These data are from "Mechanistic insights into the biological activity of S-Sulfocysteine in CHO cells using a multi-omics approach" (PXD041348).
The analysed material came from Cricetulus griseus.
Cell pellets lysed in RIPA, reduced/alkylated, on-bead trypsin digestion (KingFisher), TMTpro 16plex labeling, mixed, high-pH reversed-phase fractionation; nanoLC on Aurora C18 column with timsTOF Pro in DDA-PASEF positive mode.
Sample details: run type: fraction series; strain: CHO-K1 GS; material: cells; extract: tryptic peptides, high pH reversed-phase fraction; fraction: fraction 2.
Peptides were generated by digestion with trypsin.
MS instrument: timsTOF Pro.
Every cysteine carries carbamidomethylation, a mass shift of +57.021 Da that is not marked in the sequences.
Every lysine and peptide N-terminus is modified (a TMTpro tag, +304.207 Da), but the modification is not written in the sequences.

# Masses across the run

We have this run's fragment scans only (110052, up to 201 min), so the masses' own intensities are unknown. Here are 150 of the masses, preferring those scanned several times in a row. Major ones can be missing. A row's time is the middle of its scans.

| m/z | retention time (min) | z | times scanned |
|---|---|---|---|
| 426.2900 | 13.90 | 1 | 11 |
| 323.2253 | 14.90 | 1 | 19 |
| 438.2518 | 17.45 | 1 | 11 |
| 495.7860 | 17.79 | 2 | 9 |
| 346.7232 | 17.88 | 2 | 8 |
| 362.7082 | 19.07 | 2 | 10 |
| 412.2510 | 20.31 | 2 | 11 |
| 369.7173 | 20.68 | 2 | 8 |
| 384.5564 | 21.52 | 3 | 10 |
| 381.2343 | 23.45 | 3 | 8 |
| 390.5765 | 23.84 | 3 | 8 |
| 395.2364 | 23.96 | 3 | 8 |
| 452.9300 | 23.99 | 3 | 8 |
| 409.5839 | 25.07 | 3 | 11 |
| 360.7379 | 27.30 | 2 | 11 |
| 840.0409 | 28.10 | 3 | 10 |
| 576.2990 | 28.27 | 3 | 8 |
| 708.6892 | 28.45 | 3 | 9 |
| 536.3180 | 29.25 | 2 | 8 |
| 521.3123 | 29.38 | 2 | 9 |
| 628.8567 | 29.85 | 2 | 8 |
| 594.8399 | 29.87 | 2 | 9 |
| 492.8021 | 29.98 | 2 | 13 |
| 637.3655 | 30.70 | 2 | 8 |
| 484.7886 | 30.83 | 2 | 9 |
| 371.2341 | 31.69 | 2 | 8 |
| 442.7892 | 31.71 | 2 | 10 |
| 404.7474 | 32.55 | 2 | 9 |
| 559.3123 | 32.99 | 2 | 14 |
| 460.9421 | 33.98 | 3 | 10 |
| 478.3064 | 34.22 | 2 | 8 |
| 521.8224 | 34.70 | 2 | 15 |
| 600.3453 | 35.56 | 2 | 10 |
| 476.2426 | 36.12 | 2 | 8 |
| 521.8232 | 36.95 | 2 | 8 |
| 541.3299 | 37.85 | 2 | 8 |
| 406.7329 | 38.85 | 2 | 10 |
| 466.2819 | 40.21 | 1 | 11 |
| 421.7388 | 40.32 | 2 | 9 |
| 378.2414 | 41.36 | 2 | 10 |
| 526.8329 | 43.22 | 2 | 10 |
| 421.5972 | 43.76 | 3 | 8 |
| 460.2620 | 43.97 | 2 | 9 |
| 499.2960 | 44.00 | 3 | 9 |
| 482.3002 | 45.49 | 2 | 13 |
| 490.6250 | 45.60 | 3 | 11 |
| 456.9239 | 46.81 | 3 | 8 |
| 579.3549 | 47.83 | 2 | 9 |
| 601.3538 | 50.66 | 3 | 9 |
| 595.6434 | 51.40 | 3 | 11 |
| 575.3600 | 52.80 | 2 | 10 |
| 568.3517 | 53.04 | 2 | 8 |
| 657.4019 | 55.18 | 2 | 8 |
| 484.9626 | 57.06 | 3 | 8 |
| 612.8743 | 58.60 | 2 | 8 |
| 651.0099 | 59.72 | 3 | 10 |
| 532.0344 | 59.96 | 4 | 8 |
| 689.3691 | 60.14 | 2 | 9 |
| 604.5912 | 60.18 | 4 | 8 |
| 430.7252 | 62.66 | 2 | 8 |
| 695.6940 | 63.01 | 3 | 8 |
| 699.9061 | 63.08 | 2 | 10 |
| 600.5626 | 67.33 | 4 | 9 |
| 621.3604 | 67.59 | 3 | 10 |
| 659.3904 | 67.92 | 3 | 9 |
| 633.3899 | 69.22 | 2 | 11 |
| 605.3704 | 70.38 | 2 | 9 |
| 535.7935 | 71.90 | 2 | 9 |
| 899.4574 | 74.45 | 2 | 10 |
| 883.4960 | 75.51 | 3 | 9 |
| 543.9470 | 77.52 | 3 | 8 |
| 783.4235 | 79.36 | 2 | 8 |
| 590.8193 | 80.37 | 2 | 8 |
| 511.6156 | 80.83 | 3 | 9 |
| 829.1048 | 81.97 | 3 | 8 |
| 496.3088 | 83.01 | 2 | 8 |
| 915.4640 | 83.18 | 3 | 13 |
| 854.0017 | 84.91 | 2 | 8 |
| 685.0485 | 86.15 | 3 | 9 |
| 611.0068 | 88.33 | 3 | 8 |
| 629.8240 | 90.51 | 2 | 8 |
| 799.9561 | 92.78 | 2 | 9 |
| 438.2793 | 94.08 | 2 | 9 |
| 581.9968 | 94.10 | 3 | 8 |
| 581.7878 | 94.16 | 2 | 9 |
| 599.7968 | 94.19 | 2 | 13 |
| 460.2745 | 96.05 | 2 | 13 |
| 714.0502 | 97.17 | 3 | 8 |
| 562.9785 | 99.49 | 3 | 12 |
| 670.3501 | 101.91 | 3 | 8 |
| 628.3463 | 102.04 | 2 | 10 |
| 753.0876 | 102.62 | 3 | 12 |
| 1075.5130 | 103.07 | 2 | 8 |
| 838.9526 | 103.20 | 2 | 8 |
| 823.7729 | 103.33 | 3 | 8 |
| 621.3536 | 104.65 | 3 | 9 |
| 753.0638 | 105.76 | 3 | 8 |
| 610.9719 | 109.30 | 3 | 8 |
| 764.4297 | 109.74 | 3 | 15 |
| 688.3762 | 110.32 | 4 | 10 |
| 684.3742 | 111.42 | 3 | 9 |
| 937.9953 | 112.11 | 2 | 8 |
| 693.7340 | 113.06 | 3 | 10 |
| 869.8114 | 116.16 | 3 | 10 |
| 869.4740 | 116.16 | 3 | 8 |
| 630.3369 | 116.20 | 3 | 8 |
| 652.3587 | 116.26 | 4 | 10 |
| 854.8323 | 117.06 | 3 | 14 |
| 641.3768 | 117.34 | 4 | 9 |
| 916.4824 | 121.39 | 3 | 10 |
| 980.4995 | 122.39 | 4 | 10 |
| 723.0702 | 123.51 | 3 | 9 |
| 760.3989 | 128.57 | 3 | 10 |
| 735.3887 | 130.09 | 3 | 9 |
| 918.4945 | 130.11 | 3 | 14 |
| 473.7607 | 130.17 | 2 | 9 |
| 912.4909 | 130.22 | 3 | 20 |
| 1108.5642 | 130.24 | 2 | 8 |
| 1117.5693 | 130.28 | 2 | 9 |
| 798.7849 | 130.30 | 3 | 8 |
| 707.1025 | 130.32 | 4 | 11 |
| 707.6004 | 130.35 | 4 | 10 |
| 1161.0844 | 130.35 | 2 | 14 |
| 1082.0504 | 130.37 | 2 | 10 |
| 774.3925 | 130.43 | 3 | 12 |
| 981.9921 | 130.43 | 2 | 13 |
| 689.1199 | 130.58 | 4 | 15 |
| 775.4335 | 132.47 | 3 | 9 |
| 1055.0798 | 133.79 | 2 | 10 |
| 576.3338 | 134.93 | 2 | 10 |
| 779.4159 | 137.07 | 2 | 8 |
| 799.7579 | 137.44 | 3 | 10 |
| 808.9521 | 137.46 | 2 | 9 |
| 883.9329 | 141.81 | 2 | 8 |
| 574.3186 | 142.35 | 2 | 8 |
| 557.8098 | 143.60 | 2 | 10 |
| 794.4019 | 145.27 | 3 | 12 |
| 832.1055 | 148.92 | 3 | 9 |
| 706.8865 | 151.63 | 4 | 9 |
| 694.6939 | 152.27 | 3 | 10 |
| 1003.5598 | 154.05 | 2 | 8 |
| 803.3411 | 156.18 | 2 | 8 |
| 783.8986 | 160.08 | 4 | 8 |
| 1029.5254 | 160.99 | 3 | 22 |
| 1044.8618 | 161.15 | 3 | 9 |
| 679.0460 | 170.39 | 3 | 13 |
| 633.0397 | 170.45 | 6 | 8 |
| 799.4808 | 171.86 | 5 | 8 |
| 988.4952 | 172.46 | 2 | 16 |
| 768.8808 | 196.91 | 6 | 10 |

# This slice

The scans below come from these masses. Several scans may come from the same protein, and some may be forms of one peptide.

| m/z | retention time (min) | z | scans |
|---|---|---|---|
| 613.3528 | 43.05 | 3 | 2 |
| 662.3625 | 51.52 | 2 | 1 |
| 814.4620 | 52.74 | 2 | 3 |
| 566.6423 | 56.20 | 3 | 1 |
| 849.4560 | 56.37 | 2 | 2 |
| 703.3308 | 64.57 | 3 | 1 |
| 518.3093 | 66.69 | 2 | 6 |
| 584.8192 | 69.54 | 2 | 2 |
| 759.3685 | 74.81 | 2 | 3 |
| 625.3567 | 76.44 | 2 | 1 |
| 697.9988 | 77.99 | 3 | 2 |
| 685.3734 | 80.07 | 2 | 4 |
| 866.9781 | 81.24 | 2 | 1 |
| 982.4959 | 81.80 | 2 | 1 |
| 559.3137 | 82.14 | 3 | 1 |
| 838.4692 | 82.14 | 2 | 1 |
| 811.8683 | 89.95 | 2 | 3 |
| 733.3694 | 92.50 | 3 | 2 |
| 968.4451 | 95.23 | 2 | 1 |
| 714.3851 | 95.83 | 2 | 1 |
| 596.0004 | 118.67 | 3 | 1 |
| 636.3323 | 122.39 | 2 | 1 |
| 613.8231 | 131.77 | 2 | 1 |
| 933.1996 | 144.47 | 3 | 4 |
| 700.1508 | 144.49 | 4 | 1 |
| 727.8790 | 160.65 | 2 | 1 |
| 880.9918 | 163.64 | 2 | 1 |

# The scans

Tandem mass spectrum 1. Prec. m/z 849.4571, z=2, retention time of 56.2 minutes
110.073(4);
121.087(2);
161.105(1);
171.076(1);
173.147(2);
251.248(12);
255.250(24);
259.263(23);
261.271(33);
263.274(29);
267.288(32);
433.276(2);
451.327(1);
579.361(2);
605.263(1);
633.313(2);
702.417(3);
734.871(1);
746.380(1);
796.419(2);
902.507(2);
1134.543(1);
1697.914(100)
Matched peaks: y1 451.327; y3 702.417; y5 902.507; b1 433.276; b4 796.419; prec 1697.914; H immonium 110.073
Likeliest peptide: QFTDAEHNK
Conf.: 0.90

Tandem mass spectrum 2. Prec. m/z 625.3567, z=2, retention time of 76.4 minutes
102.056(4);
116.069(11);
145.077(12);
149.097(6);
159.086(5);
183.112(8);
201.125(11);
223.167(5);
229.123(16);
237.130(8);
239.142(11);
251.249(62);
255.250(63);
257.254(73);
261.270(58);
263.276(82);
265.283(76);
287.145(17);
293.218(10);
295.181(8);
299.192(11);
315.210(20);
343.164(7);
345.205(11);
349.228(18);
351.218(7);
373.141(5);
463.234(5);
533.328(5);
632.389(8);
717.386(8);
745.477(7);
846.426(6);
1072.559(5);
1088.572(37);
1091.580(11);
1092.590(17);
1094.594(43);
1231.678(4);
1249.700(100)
Matched peaks: y7 717.386; y8 846.426; b2 533.328; b3 632.389; b4 745.477; prec 1249.700; E immonium 102.056
Likeliest peptide: VEVLSGEGR
Conf.: 0.70

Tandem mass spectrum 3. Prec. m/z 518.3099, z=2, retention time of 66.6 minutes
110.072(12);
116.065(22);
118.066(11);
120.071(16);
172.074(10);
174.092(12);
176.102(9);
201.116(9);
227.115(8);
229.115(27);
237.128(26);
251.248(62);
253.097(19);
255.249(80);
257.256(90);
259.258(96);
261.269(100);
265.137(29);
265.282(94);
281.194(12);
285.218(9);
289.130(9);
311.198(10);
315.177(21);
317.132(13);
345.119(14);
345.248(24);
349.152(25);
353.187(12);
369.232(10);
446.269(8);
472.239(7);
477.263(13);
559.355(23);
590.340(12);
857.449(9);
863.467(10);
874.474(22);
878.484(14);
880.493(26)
Matched peaks: y4 446.269; y5 559.355; b2 477.263; b3 590.340
Likeliest peptide: GDLASIR
Conf.: 0.75
Alternative assignments: GDILTGR, 0.05
The evidence is split between these peptides.

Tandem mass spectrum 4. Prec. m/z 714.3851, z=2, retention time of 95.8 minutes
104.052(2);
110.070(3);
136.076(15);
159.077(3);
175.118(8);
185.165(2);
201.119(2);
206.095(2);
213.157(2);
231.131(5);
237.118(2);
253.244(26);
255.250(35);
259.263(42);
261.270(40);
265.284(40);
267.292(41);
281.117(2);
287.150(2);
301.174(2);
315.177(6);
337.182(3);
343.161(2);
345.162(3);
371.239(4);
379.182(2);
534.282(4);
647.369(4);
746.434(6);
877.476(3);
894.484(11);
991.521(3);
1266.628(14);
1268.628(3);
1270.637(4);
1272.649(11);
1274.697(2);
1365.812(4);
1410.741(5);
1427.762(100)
Matched peaks: y1 175.118; y7 894.484; b2 534.282; b3 647.369; b4 746.434; b5 877.476; b6 991.521; prec 1427.762; M immonium 104.052; Y immonium 136.076
Likeliest peptide: NDLVMNVYR
Conf.: 0.90

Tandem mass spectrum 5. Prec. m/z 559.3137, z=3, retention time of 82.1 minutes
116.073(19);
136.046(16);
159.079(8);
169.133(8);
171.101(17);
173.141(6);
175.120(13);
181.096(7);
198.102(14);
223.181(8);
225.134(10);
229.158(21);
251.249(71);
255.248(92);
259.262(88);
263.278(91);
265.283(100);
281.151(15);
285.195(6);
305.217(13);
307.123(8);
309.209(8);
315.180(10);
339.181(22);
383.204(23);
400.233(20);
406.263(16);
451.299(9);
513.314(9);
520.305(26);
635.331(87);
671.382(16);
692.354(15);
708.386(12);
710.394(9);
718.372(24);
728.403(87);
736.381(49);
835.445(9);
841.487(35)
Matched peaks: y1 175.120; y3 400.233; y4 513.314; y6 671.382; y7 728.403; y8 841.487; b1 406.263; b2 520.305; b3 635.331; b4 736.381; b5 835.445; y3-NH3 383.204; y7-H2O 710.394; b4-H2O 718.372; a4 708.386; tag ion 305.217
Likeliest peptide: TNDTVIGGTLPQR
Conf.: 0.99

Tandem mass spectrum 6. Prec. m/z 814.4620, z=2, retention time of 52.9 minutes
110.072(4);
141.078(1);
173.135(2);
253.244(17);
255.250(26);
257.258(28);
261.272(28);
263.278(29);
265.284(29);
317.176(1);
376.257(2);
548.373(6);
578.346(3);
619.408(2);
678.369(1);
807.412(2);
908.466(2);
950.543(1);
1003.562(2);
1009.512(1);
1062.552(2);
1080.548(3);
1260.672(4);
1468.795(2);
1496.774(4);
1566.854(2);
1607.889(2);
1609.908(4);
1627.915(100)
Matched peaks: y2 548.373; y3 619.408; y6 950.543; b1 376.257; b5 678.369; b6 807.412; b7 908.466; b8 1009.512; b9 1080.548; b9-H2O 1062.552; prec 1627.915
Likeliest peptide: AGSASETTAPK
Conf.: 0.90

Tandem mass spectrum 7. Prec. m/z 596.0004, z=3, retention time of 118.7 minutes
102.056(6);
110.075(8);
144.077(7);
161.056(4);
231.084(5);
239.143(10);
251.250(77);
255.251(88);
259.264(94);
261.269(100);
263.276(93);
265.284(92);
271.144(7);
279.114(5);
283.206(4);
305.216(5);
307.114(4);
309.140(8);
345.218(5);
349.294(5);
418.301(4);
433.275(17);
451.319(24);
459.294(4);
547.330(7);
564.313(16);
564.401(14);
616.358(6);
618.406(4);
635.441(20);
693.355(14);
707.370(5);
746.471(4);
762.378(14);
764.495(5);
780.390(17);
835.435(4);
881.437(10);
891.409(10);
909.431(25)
Matched peaks: y1 451.319; y2 564.401; y3 635.441; y4 764.495; y7^2+ 547.330; b1 433.275; b2 564.313; b3 693.355; b4 780.390; b5 909.431; y3-NH3 618.406; y4-H2O 746.471; b4-H2O 762.378; b5-H2O 891.409; a5 881.437; E immonium 102.056; tag ion 305.216
Likeliest peptide: QMESELEALK
Conf.: 0.99

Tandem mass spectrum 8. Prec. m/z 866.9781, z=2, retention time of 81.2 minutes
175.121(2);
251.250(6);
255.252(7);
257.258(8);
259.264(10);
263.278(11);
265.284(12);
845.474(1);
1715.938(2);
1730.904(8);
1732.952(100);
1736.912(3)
Matched peaks: y1 175.121; prec 1732.952
Likeliest peptide: GTNDTVIGGTLPQR
Conf.: 0.60

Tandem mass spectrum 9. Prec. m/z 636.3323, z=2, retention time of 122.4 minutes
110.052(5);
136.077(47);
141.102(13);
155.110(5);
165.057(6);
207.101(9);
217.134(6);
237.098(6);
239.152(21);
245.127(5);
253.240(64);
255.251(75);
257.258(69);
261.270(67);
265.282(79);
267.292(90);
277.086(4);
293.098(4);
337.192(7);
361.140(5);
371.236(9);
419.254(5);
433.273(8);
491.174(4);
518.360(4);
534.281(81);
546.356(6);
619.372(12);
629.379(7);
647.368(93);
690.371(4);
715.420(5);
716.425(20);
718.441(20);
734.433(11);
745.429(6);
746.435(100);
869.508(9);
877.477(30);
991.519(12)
Compared with scan 4, the neutral mass is about 156.11 Da lighter. Recurring here: scan 4's b2, b3, b4, b5 and b6.
Matched peaks: b1 419.254; b2 534.281; b3 647.368; b4 746.435; b5 877.477; b6 991.519; a3 619.372; a4 718.441; Y immonium 136.077
Likeliest peptide: NDLVMNVY
Conf.: 0.98

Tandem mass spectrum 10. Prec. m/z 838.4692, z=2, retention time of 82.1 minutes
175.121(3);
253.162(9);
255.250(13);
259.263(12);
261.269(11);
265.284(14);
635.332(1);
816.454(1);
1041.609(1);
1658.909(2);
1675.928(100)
Matched peaks: y1 175.121; y10 1041.609; b3 635.332; prec 1675.928
Likeliest peptide: TNDTVIGGTLPQR
Conf.: 0.60

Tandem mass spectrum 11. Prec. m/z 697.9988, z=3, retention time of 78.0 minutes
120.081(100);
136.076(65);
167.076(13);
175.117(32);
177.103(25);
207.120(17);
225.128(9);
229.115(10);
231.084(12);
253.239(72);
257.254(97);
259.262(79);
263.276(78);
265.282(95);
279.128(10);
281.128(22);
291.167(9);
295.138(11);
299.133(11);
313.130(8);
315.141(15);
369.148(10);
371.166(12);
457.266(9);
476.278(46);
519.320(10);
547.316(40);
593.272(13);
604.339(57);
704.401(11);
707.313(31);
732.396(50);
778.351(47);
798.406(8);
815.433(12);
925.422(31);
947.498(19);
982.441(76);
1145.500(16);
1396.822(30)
Matched peaks: y1 175.117; y5 593.272; y6 707.313; y7 778.351; y8 925.422; y9 982.441; y10 1145.500; b2 476.278; b3 547.316; b4 604.339; b5 732.396; b6-H2O 815.433; a3 519.320; a5 704.401; internal-NAGQ 371.166; F immonium 120.081; Y immonium 136.076
Likeliest peptide: GNAGQTNYGFANSAMER
Conf.: 0.99

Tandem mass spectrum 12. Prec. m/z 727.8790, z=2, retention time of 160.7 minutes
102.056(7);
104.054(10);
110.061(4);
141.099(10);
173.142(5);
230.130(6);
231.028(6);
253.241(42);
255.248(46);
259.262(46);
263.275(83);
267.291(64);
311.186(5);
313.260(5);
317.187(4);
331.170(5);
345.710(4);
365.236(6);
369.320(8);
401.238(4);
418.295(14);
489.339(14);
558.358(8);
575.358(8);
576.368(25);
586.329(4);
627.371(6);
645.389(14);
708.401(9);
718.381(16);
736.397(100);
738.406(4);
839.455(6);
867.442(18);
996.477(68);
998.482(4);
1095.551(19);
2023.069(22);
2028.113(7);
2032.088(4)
Matched peaks: b1 418.295; b2 489.339; b3 576.368; b4 736.397; b5 867.442; b6 996.477; b7 1095.551; b3-H2O 558.358; b4-H2O 718.381; a4 708.401; E immonium 102.056; M immonium 104.054
Likeliest peptide: IASCMEVLDL
Conf.: 0.99

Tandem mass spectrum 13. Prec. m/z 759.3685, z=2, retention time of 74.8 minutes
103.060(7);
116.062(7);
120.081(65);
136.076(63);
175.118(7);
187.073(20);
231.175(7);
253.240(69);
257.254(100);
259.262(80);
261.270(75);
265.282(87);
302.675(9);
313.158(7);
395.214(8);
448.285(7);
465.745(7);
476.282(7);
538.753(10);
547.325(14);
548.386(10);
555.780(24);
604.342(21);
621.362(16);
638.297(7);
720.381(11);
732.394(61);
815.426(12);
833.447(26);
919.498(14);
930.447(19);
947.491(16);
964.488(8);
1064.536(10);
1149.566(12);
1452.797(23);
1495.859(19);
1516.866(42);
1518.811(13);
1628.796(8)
Relative to scan 11, this peptide measures about 574.25 Da lighter. Shared peaks include scan 11's b2, b3, b4 and b5.
Matched peaks: b2 476.282; b3 547.325; b4 604.342; b5 732.394; b6 833.447; b7 947.491; y2-NH3 187.073; b9-H2O 1149.566; a2 448.285; a7 919.498; F immonium 120.081; Y immonium 136.076
Likeliest peptide: GNAGQTNYGFAN
Conf.: 0.99

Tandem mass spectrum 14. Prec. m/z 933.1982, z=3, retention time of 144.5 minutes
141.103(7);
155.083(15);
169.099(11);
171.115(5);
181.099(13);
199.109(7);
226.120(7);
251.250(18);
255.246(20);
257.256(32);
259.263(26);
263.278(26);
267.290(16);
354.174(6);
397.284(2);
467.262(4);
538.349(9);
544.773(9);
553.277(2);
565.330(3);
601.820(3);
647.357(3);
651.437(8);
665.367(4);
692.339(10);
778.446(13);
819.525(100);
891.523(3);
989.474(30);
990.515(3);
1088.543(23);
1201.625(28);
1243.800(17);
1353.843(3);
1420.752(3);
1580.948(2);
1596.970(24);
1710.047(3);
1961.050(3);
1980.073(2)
Matched peaks: y2 538.349; y3 651.437; y5 819.525; y9 1243.800; y13 1596.970; y14 1710.047; b3 692.339; b6 989.474; b7 1088.543; b8 1201.625; y10-H2O 1353.843; b16-H2O 1961.050; internal-PA-CO 141.103; internal-PG 155.083; internal-PA 169.099; internal-PT-H2O 181.099; internal-PT 199.109; internal-QP 226.120; internal-PGAQ 354.174
Likeliest peptide: EEEPEAVLPGAQPTLIPAISK
Conf.: 0.90

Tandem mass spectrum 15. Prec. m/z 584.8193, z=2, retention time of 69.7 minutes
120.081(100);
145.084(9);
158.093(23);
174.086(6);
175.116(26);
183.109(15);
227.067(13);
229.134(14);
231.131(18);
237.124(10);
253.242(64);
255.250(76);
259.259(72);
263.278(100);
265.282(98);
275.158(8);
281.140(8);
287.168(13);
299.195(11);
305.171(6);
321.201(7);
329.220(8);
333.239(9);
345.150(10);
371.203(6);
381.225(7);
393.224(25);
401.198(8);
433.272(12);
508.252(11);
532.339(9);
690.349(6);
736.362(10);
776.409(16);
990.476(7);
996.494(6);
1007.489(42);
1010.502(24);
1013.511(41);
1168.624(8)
Matched peaks: y1 175.116; y3 393.224; y4 508.252; y6 736.362; b1 433.272; b2 532.339; b4 776.409; y1-NH3 158.093; prec 1168.624; F immonium 120.081
Likeliest peptide: QVEDAFR
Conf.: 0.98

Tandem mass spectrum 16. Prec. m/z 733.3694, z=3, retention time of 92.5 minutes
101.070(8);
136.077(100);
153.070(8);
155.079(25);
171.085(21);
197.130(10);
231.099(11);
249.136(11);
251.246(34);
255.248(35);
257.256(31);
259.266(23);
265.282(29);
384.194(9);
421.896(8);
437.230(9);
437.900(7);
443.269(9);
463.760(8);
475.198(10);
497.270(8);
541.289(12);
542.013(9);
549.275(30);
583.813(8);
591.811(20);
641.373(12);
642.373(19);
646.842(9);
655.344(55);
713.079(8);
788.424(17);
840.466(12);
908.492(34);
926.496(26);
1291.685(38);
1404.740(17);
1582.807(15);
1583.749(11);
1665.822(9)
Matched peaks: b3 641.373; b6 926.496; b6^2+ 463.760; b10^2+ 655.344; b12 1582.807; b6-H2O 908.492; b10-H2O 1291.685; b10-NH3^2+ 646.842; b11-H2O 1404.740; b13-H2O 1665.822; Q immonium 101.070; Y immonium 136.077
Likeliest peptide: HAQPTSPGTQLCTVYYA
Conf.: 0.50

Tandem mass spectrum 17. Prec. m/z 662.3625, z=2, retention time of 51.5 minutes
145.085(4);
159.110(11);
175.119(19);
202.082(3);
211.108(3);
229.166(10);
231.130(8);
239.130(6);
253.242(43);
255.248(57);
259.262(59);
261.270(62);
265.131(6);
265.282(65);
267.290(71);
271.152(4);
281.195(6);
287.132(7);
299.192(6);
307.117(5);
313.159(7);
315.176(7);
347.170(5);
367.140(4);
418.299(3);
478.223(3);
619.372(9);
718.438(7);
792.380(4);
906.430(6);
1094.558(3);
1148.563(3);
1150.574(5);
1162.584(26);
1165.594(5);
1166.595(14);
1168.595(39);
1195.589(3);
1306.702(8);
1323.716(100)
Matched peaks: y1 175.119; y4 478.223; y7 792.380; y8 906.430; b1 418.299; b3 619.372; b4 718.438; y2-NH3 287.132; prec 1323.716
Likeliest peptide: LNSVQSSER
Conf.: 0.90

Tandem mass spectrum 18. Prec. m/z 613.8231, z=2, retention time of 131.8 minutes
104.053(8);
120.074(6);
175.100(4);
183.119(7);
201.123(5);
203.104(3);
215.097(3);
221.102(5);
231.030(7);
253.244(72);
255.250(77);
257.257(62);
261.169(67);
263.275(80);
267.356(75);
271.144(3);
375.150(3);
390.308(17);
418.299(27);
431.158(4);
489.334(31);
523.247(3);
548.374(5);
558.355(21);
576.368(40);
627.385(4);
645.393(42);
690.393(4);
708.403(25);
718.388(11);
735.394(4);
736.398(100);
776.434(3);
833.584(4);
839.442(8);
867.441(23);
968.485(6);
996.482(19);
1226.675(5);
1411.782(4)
Compared with scan 12, the neutral mass is about 228.11 Da lighter. Shared peaks include that scan's b1, b2, b3, b4, b5 and b6.
Matched peaks: b1 418.299; b2 489.334; b3 576.368; b4 736.398; b5 867.441; b6 996.482; b3-H2O 558.355; b4-H2O 718.388; a1 390.308; a3 548.374; a4 708.403; a5 839.442; a6 968.485; M immonium 104.053
Likeliest peptide: IASCMEVL
Conf.: 0.99

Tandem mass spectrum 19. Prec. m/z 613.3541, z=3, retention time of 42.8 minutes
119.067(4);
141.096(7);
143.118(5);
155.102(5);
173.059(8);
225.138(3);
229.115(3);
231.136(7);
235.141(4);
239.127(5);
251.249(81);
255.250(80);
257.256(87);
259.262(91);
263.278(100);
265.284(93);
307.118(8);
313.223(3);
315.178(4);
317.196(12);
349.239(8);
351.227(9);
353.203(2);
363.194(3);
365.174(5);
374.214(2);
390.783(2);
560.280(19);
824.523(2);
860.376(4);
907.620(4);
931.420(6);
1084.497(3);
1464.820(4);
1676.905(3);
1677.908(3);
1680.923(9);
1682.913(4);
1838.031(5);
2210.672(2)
Matched peaks: y3 374.214; y5 560.280; y8 860.376; y9 931.420; b3 907.620; b9 1464.820; y11-NH3 1084.497; prec 1838.031
Likeliest peptide: KAVAQGDGEAQR
Conf.: 0.90

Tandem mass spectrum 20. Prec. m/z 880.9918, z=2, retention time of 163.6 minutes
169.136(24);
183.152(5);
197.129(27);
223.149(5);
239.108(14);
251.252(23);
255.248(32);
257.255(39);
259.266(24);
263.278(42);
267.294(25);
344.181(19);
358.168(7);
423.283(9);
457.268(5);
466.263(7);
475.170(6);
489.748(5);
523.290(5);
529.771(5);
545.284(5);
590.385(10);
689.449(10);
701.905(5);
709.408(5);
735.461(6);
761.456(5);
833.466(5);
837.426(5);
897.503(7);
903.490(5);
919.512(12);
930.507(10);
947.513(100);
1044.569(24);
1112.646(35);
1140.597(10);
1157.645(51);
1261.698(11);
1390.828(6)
Matched peaks: y3 344.181; y4 457.268; b3 590.385; b5 833.466; b6 947.513; b7 1044.569; b8 1157.645; a6 919.512
Likeliest peptide: ATLQDNPLFLPVE
Conf.: 0.99

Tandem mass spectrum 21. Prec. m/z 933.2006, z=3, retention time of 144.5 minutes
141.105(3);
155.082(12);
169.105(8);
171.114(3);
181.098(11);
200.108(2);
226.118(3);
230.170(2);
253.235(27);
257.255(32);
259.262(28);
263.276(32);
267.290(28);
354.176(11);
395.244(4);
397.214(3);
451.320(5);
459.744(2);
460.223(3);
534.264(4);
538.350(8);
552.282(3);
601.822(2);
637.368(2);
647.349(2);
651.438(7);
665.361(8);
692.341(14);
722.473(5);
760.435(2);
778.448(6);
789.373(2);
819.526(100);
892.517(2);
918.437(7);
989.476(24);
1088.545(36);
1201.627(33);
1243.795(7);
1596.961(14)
Same precursor as scan 14 and at about the same time. Recurring here: scan 14's b6, b7, b8, y2, y3, y5, y9 and y13.
Matched peaks: y1 451.320; y2 538.350; y3 651.438; y4 722.473; y5 819.526; y9 1243.795; y13 1596.961; b3 692.341; b5 918.437; b6 989.476; b7 1088.545; b8 1201.627; internal-PG 155.082; internal-AV 171.114; internal-QP 226.118; internal-PGAQ 354.176
Likeliest peptide: EEEPEAVLPGAQPTLIPAISK
Conf.: 0.99

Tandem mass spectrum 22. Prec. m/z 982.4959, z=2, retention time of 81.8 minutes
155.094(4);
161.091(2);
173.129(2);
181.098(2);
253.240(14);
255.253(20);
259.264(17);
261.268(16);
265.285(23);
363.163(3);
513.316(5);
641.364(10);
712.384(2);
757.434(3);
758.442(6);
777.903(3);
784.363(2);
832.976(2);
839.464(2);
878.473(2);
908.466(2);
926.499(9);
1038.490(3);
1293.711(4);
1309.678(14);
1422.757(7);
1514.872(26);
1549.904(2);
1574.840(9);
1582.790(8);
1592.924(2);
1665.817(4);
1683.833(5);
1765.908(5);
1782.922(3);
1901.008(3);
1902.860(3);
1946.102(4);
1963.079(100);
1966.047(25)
Matched peaks: y9 1038.490; b2 513.316; b3 641.364; b5 839.464; b6 926.499; b10 1309.678; b11 1422.757; b12 1582.790; b13 1683.833; b14 1782.922; b13-H2O 1665.817; b14-NH3 1765.908
Likeliest peptide: HAQPTSPGTQLCTVY
Conf.: 0.99

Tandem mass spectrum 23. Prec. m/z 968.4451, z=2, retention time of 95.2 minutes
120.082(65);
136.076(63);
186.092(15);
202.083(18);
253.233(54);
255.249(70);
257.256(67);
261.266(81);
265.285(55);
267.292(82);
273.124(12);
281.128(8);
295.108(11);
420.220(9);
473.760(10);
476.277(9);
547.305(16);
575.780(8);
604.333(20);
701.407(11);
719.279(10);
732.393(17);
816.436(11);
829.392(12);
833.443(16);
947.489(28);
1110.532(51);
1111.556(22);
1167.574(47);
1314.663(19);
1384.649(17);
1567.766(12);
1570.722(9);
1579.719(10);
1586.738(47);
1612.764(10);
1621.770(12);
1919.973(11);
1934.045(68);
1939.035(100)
Relative to scan 11, the neutral mass is about 156.10 Da lighter. Shared peaks include that scan's b2, b3, b4 and b5.
Matched peaks: b2 476.277; b3 547.305; b4 604.333; b5 732.393; b6 833.443; b7 947.489; b8 1110.532; b9 1167.574; b10 1314.663; b13 1586.738; F immonium 120.082; Y immonium 136.076
Likeliest peptide: GNAGQTNYGFANSAME
Conf.: 0.99

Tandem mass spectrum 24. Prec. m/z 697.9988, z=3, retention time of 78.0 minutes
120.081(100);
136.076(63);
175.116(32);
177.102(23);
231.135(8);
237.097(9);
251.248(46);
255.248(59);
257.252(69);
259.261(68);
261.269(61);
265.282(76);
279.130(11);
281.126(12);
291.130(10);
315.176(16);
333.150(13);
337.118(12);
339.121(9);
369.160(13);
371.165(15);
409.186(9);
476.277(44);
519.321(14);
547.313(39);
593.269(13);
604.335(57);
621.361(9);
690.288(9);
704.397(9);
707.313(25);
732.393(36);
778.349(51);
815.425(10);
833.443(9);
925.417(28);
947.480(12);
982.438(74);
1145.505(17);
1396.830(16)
The same precursor as scan 11 and at about the same time. Recurring here: that scan's b5, y1, y5, y6, y7, y8, y9 and y10.
Matched peaks: y1 175.116; y5 593.269; y6 707.313; y7 778.349; y8 925.417; y9 982.438; y10 1145.505; b2 476.277; b3 547.313; b4 604.335; b5 732.393; b6 833.443; b7 947.480; y6-NH3 690.288; b6-H2O 815.425; a3 519.321; a5 704.397; internal-NAGQ 371.165; F immonium 120.081; Y immonium 136.076
Likeliest peptide: GNAGQTNYGFANSAMER
Conf.: 0.99

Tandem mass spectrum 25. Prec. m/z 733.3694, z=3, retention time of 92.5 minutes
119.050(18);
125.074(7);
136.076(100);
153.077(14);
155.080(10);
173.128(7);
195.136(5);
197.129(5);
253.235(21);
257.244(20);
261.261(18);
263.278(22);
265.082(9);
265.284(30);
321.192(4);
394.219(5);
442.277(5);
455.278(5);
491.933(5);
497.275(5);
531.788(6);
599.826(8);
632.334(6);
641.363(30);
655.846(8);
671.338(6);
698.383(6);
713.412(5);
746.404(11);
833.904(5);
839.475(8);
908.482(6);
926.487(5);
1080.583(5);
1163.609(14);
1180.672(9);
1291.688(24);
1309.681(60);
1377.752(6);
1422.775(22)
Compared with scan 22, the neutral mass is about 234.11 Da heavier. Shared peaks include scan 22's b3, b5, b6, b10 and b11.
Matched peaks: b1 442.277; b3 641.363; b3^2+ 321.192; b5 839.475; b6 926.487; b8 1080.583; b10 1309.681; b11 1422.775; b6-H2O 908.482; b8-H2O^2+ 531.788; b9-H2O 1163.609; b10-H2O 1291.688; b13-NH3^2+ 833.904; internal-PGTQL 497.275; Y immonium 136.076
Likeliest peptide: HAQPTSPGTQLCTVYYA
Conf.: 0.55

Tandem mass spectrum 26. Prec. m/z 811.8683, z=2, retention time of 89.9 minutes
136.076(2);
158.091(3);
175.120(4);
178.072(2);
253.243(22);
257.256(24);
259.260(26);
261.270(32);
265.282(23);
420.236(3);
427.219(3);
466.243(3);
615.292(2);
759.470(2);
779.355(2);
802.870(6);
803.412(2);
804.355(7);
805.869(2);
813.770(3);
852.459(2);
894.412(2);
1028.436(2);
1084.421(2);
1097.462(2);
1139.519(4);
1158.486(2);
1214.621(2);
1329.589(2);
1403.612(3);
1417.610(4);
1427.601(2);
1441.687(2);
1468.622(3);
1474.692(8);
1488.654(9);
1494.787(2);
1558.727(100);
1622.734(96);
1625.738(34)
Matched peaks: y1 175.120; y4 466.243; b1 420.236; b6 1028.436; y1-NH3 158.091; y8-H2O 894.412; prec-H2O^2+ 802.870; prec 1622.734
Likeliest peptide: DCMLGM[Oxidation]EFSGR
Conf.: 0.55
Alternative assignments: DCM[Oxidation]LGMEFSGR, 0.35
These differ only in where the modification sits.

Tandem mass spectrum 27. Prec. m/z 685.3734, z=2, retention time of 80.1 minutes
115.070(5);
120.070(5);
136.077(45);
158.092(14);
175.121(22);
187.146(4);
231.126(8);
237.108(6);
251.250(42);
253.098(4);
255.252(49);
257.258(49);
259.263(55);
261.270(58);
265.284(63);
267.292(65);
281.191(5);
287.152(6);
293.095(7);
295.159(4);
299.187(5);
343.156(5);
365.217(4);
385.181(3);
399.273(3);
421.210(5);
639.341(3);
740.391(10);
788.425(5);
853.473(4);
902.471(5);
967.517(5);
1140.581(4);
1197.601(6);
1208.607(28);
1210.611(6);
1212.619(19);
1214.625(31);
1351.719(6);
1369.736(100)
Matched peaks: y1 175.121; y7 788.425; y8 902.471; b3 639.341; b4 740.391; b5 853.473; b6 967.517; y1-NH3 158.092; prec 1369.736; Y immonium 136.077
Likeliest peptide: YNGTLNLDR
Conf.: 0.90

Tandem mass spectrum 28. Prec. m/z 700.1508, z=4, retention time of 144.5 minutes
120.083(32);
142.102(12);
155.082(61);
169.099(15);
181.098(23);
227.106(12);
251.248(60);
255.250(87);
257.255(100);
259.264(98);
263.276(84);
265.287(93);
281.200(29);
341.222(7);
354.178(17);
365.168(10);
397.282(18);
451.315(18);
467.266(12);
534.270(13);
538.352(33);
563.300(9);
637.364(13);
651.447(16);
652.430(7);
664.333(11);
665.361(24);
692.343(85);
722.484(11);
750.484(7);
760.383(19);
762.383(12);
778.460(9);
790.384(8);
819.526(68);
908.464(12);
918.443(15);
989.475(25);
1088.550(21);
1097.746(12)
Same neutral mass as scan 14, at another charge and at about the same time. Recurring here: scan 14's b3, b6, b7, y2, y3 and y5.
Matched peaks: y1 451.315; y2 538.352; y3 651.447; y4 722.484; y5 819.526; b2 563.300; b3 692.343; b5 918.443; b6 989.475; b7 1088.550; internal-PGAQ 354.178
Likeliest peptide: EEEPEAVLPGAQPTLIPAISK
Conf.: 0.99

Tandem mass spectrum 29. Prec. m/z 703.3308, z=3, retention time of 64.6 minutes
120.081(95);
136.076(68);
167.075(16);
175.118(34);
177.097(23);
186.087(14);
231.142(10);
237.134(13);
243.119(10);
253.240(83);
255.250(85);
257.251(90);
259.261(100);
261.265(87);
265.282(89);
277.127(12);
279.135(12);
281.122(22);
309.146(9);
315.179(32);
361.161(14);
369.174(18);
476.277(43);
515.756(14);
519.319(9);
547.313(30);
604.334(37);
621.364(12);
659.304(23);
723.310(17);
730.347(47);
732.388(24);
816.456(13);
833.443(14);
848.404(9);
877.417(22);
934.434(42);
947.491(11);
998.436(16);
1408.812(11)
Compared with scan 11, this peptide measures about 16.00 Da heavier. Shared peaks include scan 11's b2, b3, b4, b5 and y1. Moved by the same mass: scan 11's y6 to 723.310, y9 to 998.436.
Matched peaks: y1 175.118; y6 723.310; y9 998.436; b2 476.277; b3 547.313; b4 604.334; b5 732.388; b6 833.443; b7 947.491; y6-CH4SO 659.304; y7-CH4SO 730.347; y8-CH4SO 877.417; y9-CH4SO 934.434; a3 519.319; F immonium 120.081; Y immonium 136.076
Likeliest peptide: GNAGQTNYGFANSAM[Oxidation]ER
Conf.: 0.99

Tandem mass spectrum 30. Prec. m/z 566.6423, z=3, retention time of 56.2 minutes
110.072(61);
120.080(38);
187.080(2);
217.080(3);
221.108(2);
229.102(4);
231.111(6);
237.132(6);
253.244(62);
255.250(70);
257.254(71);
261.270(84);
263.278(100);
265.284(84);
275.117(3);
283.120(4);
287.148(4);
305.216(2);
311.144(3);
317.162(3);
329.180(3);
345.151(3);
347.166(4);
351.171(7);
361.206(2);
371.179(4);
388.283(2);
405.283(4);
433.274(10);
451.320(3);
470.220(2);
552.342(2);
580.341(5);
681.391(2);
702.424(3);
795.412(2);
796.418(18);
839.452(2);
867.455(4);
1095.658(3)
Same neutral mass as scan 1, in a different charge state and at about the same time. The peaks in common include that scan's b1, b4, y1 and y3.
Matched peaks: y1 451.320; y3 702.424; b1 433.274; b2 580.341; b3 681.391; b4 796.418; b5 867.455; a1 405.283; a2 552.342; H immonium 110.072; F immonium 120.080; tag ion 305.216
Likeliest peptide: QFTDAEHNK
Conf.: 0.99

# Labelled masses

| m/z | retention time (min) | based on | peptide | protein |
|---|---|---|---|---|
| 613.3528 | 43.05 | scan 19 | KAVAQGDGEAQR | Fasn |
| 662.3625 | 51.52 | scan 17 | LNSVQSSER | Fasn |
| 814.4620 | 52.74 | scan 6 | AGSASETTAPK | Fasn |
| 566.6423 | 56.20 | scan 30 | QFTDAEHNK | Fasn |
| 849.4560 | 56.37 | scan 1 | QFTDAEHNK | Fasn |
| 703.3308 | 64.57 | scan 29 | GNAGQTNYGFANSAM[Oxidation]ER | Fasn |
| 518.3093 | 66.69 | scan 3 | GDLASIR (uncertain) | Fasn, if the peptide is right |
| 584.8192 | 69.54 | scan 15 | QVEDAFR | Fasn |
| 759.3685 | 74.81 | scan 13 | GNAGQTNYGFAN | Fasn |
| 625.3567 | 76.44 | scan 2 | VEVLSGEGR (uncertain) | Fasn, if the peptide is right |
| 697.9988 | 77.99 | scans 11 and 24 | GNAGQTNYGFANSAMER | Fasn |
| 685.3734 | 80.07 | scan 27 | YNGTLNLDR | Fasn |
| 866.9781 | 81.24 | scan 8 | GTNDTVIGGTLPQR (uncertain) | Fasn, if the peptide is right |
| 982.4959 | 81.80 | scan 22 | HAQPTSPGTQLCTVY | Fasn |
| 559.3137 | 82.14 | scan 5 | TNDTVIGGTLPQR | Fasn |
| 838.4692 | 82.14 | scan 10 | TNDTVIGGTLPQR (uncertain) | Fasn, if the peptide is right |
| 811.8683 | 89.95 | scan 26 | DCMLGM[Oxidation]EFSGR (site uncertain) | Fasn |
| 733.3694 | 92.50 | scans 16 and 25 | HAQPTSPGTQLCTVYYA (uncertain) | Fasn, if the peptide is right |
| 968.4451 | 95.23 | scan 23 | GNAGQTNYGFANSAME | Fasn |
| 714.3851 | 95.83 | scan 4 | NDLVMNVYR | Fasn |
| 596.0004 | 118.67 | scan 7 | QMESELEALK | Cdc42bpb |
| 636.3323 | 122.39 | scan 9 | NDLVMNVY | Fasn |
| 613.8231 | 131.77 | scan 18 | IASCMEVL | Fasn |
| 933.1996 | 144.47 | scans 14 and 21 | EEEPEAVLPGAQPTLIPAISK | Fasn |
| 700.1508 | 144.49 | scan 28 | EEEPEAVLPGAQPTLIPAISK | Fasn |
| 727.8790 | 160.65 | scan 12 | IASCMEVLDL | Fasn |
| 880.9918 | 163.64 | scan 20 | ATLQDNPLFLPVE | Fasn |

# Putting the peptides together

- Scans 1, 4, 5, 6, 9, 11, 12, 13, 14, 15, 17, 18, 19, 20, 21, 22, 23, 24, 26, 27, 28, 29 and 30: 18 peptides of Fatty acid synthase (Fasn, G3GXD7). These scans cover residues 1399-1411, 1491-1499, 1545-1559, 1588-1598, 1827-1833, 1850-1870, 1988-1996, 2019-2035, 2067-2089, 2107-2118, 2187-2197, 2226-2234 and 2366-2374 of its 2503 residues. Scans 2, 3, 8, 10, 16 and 25 may belong here too.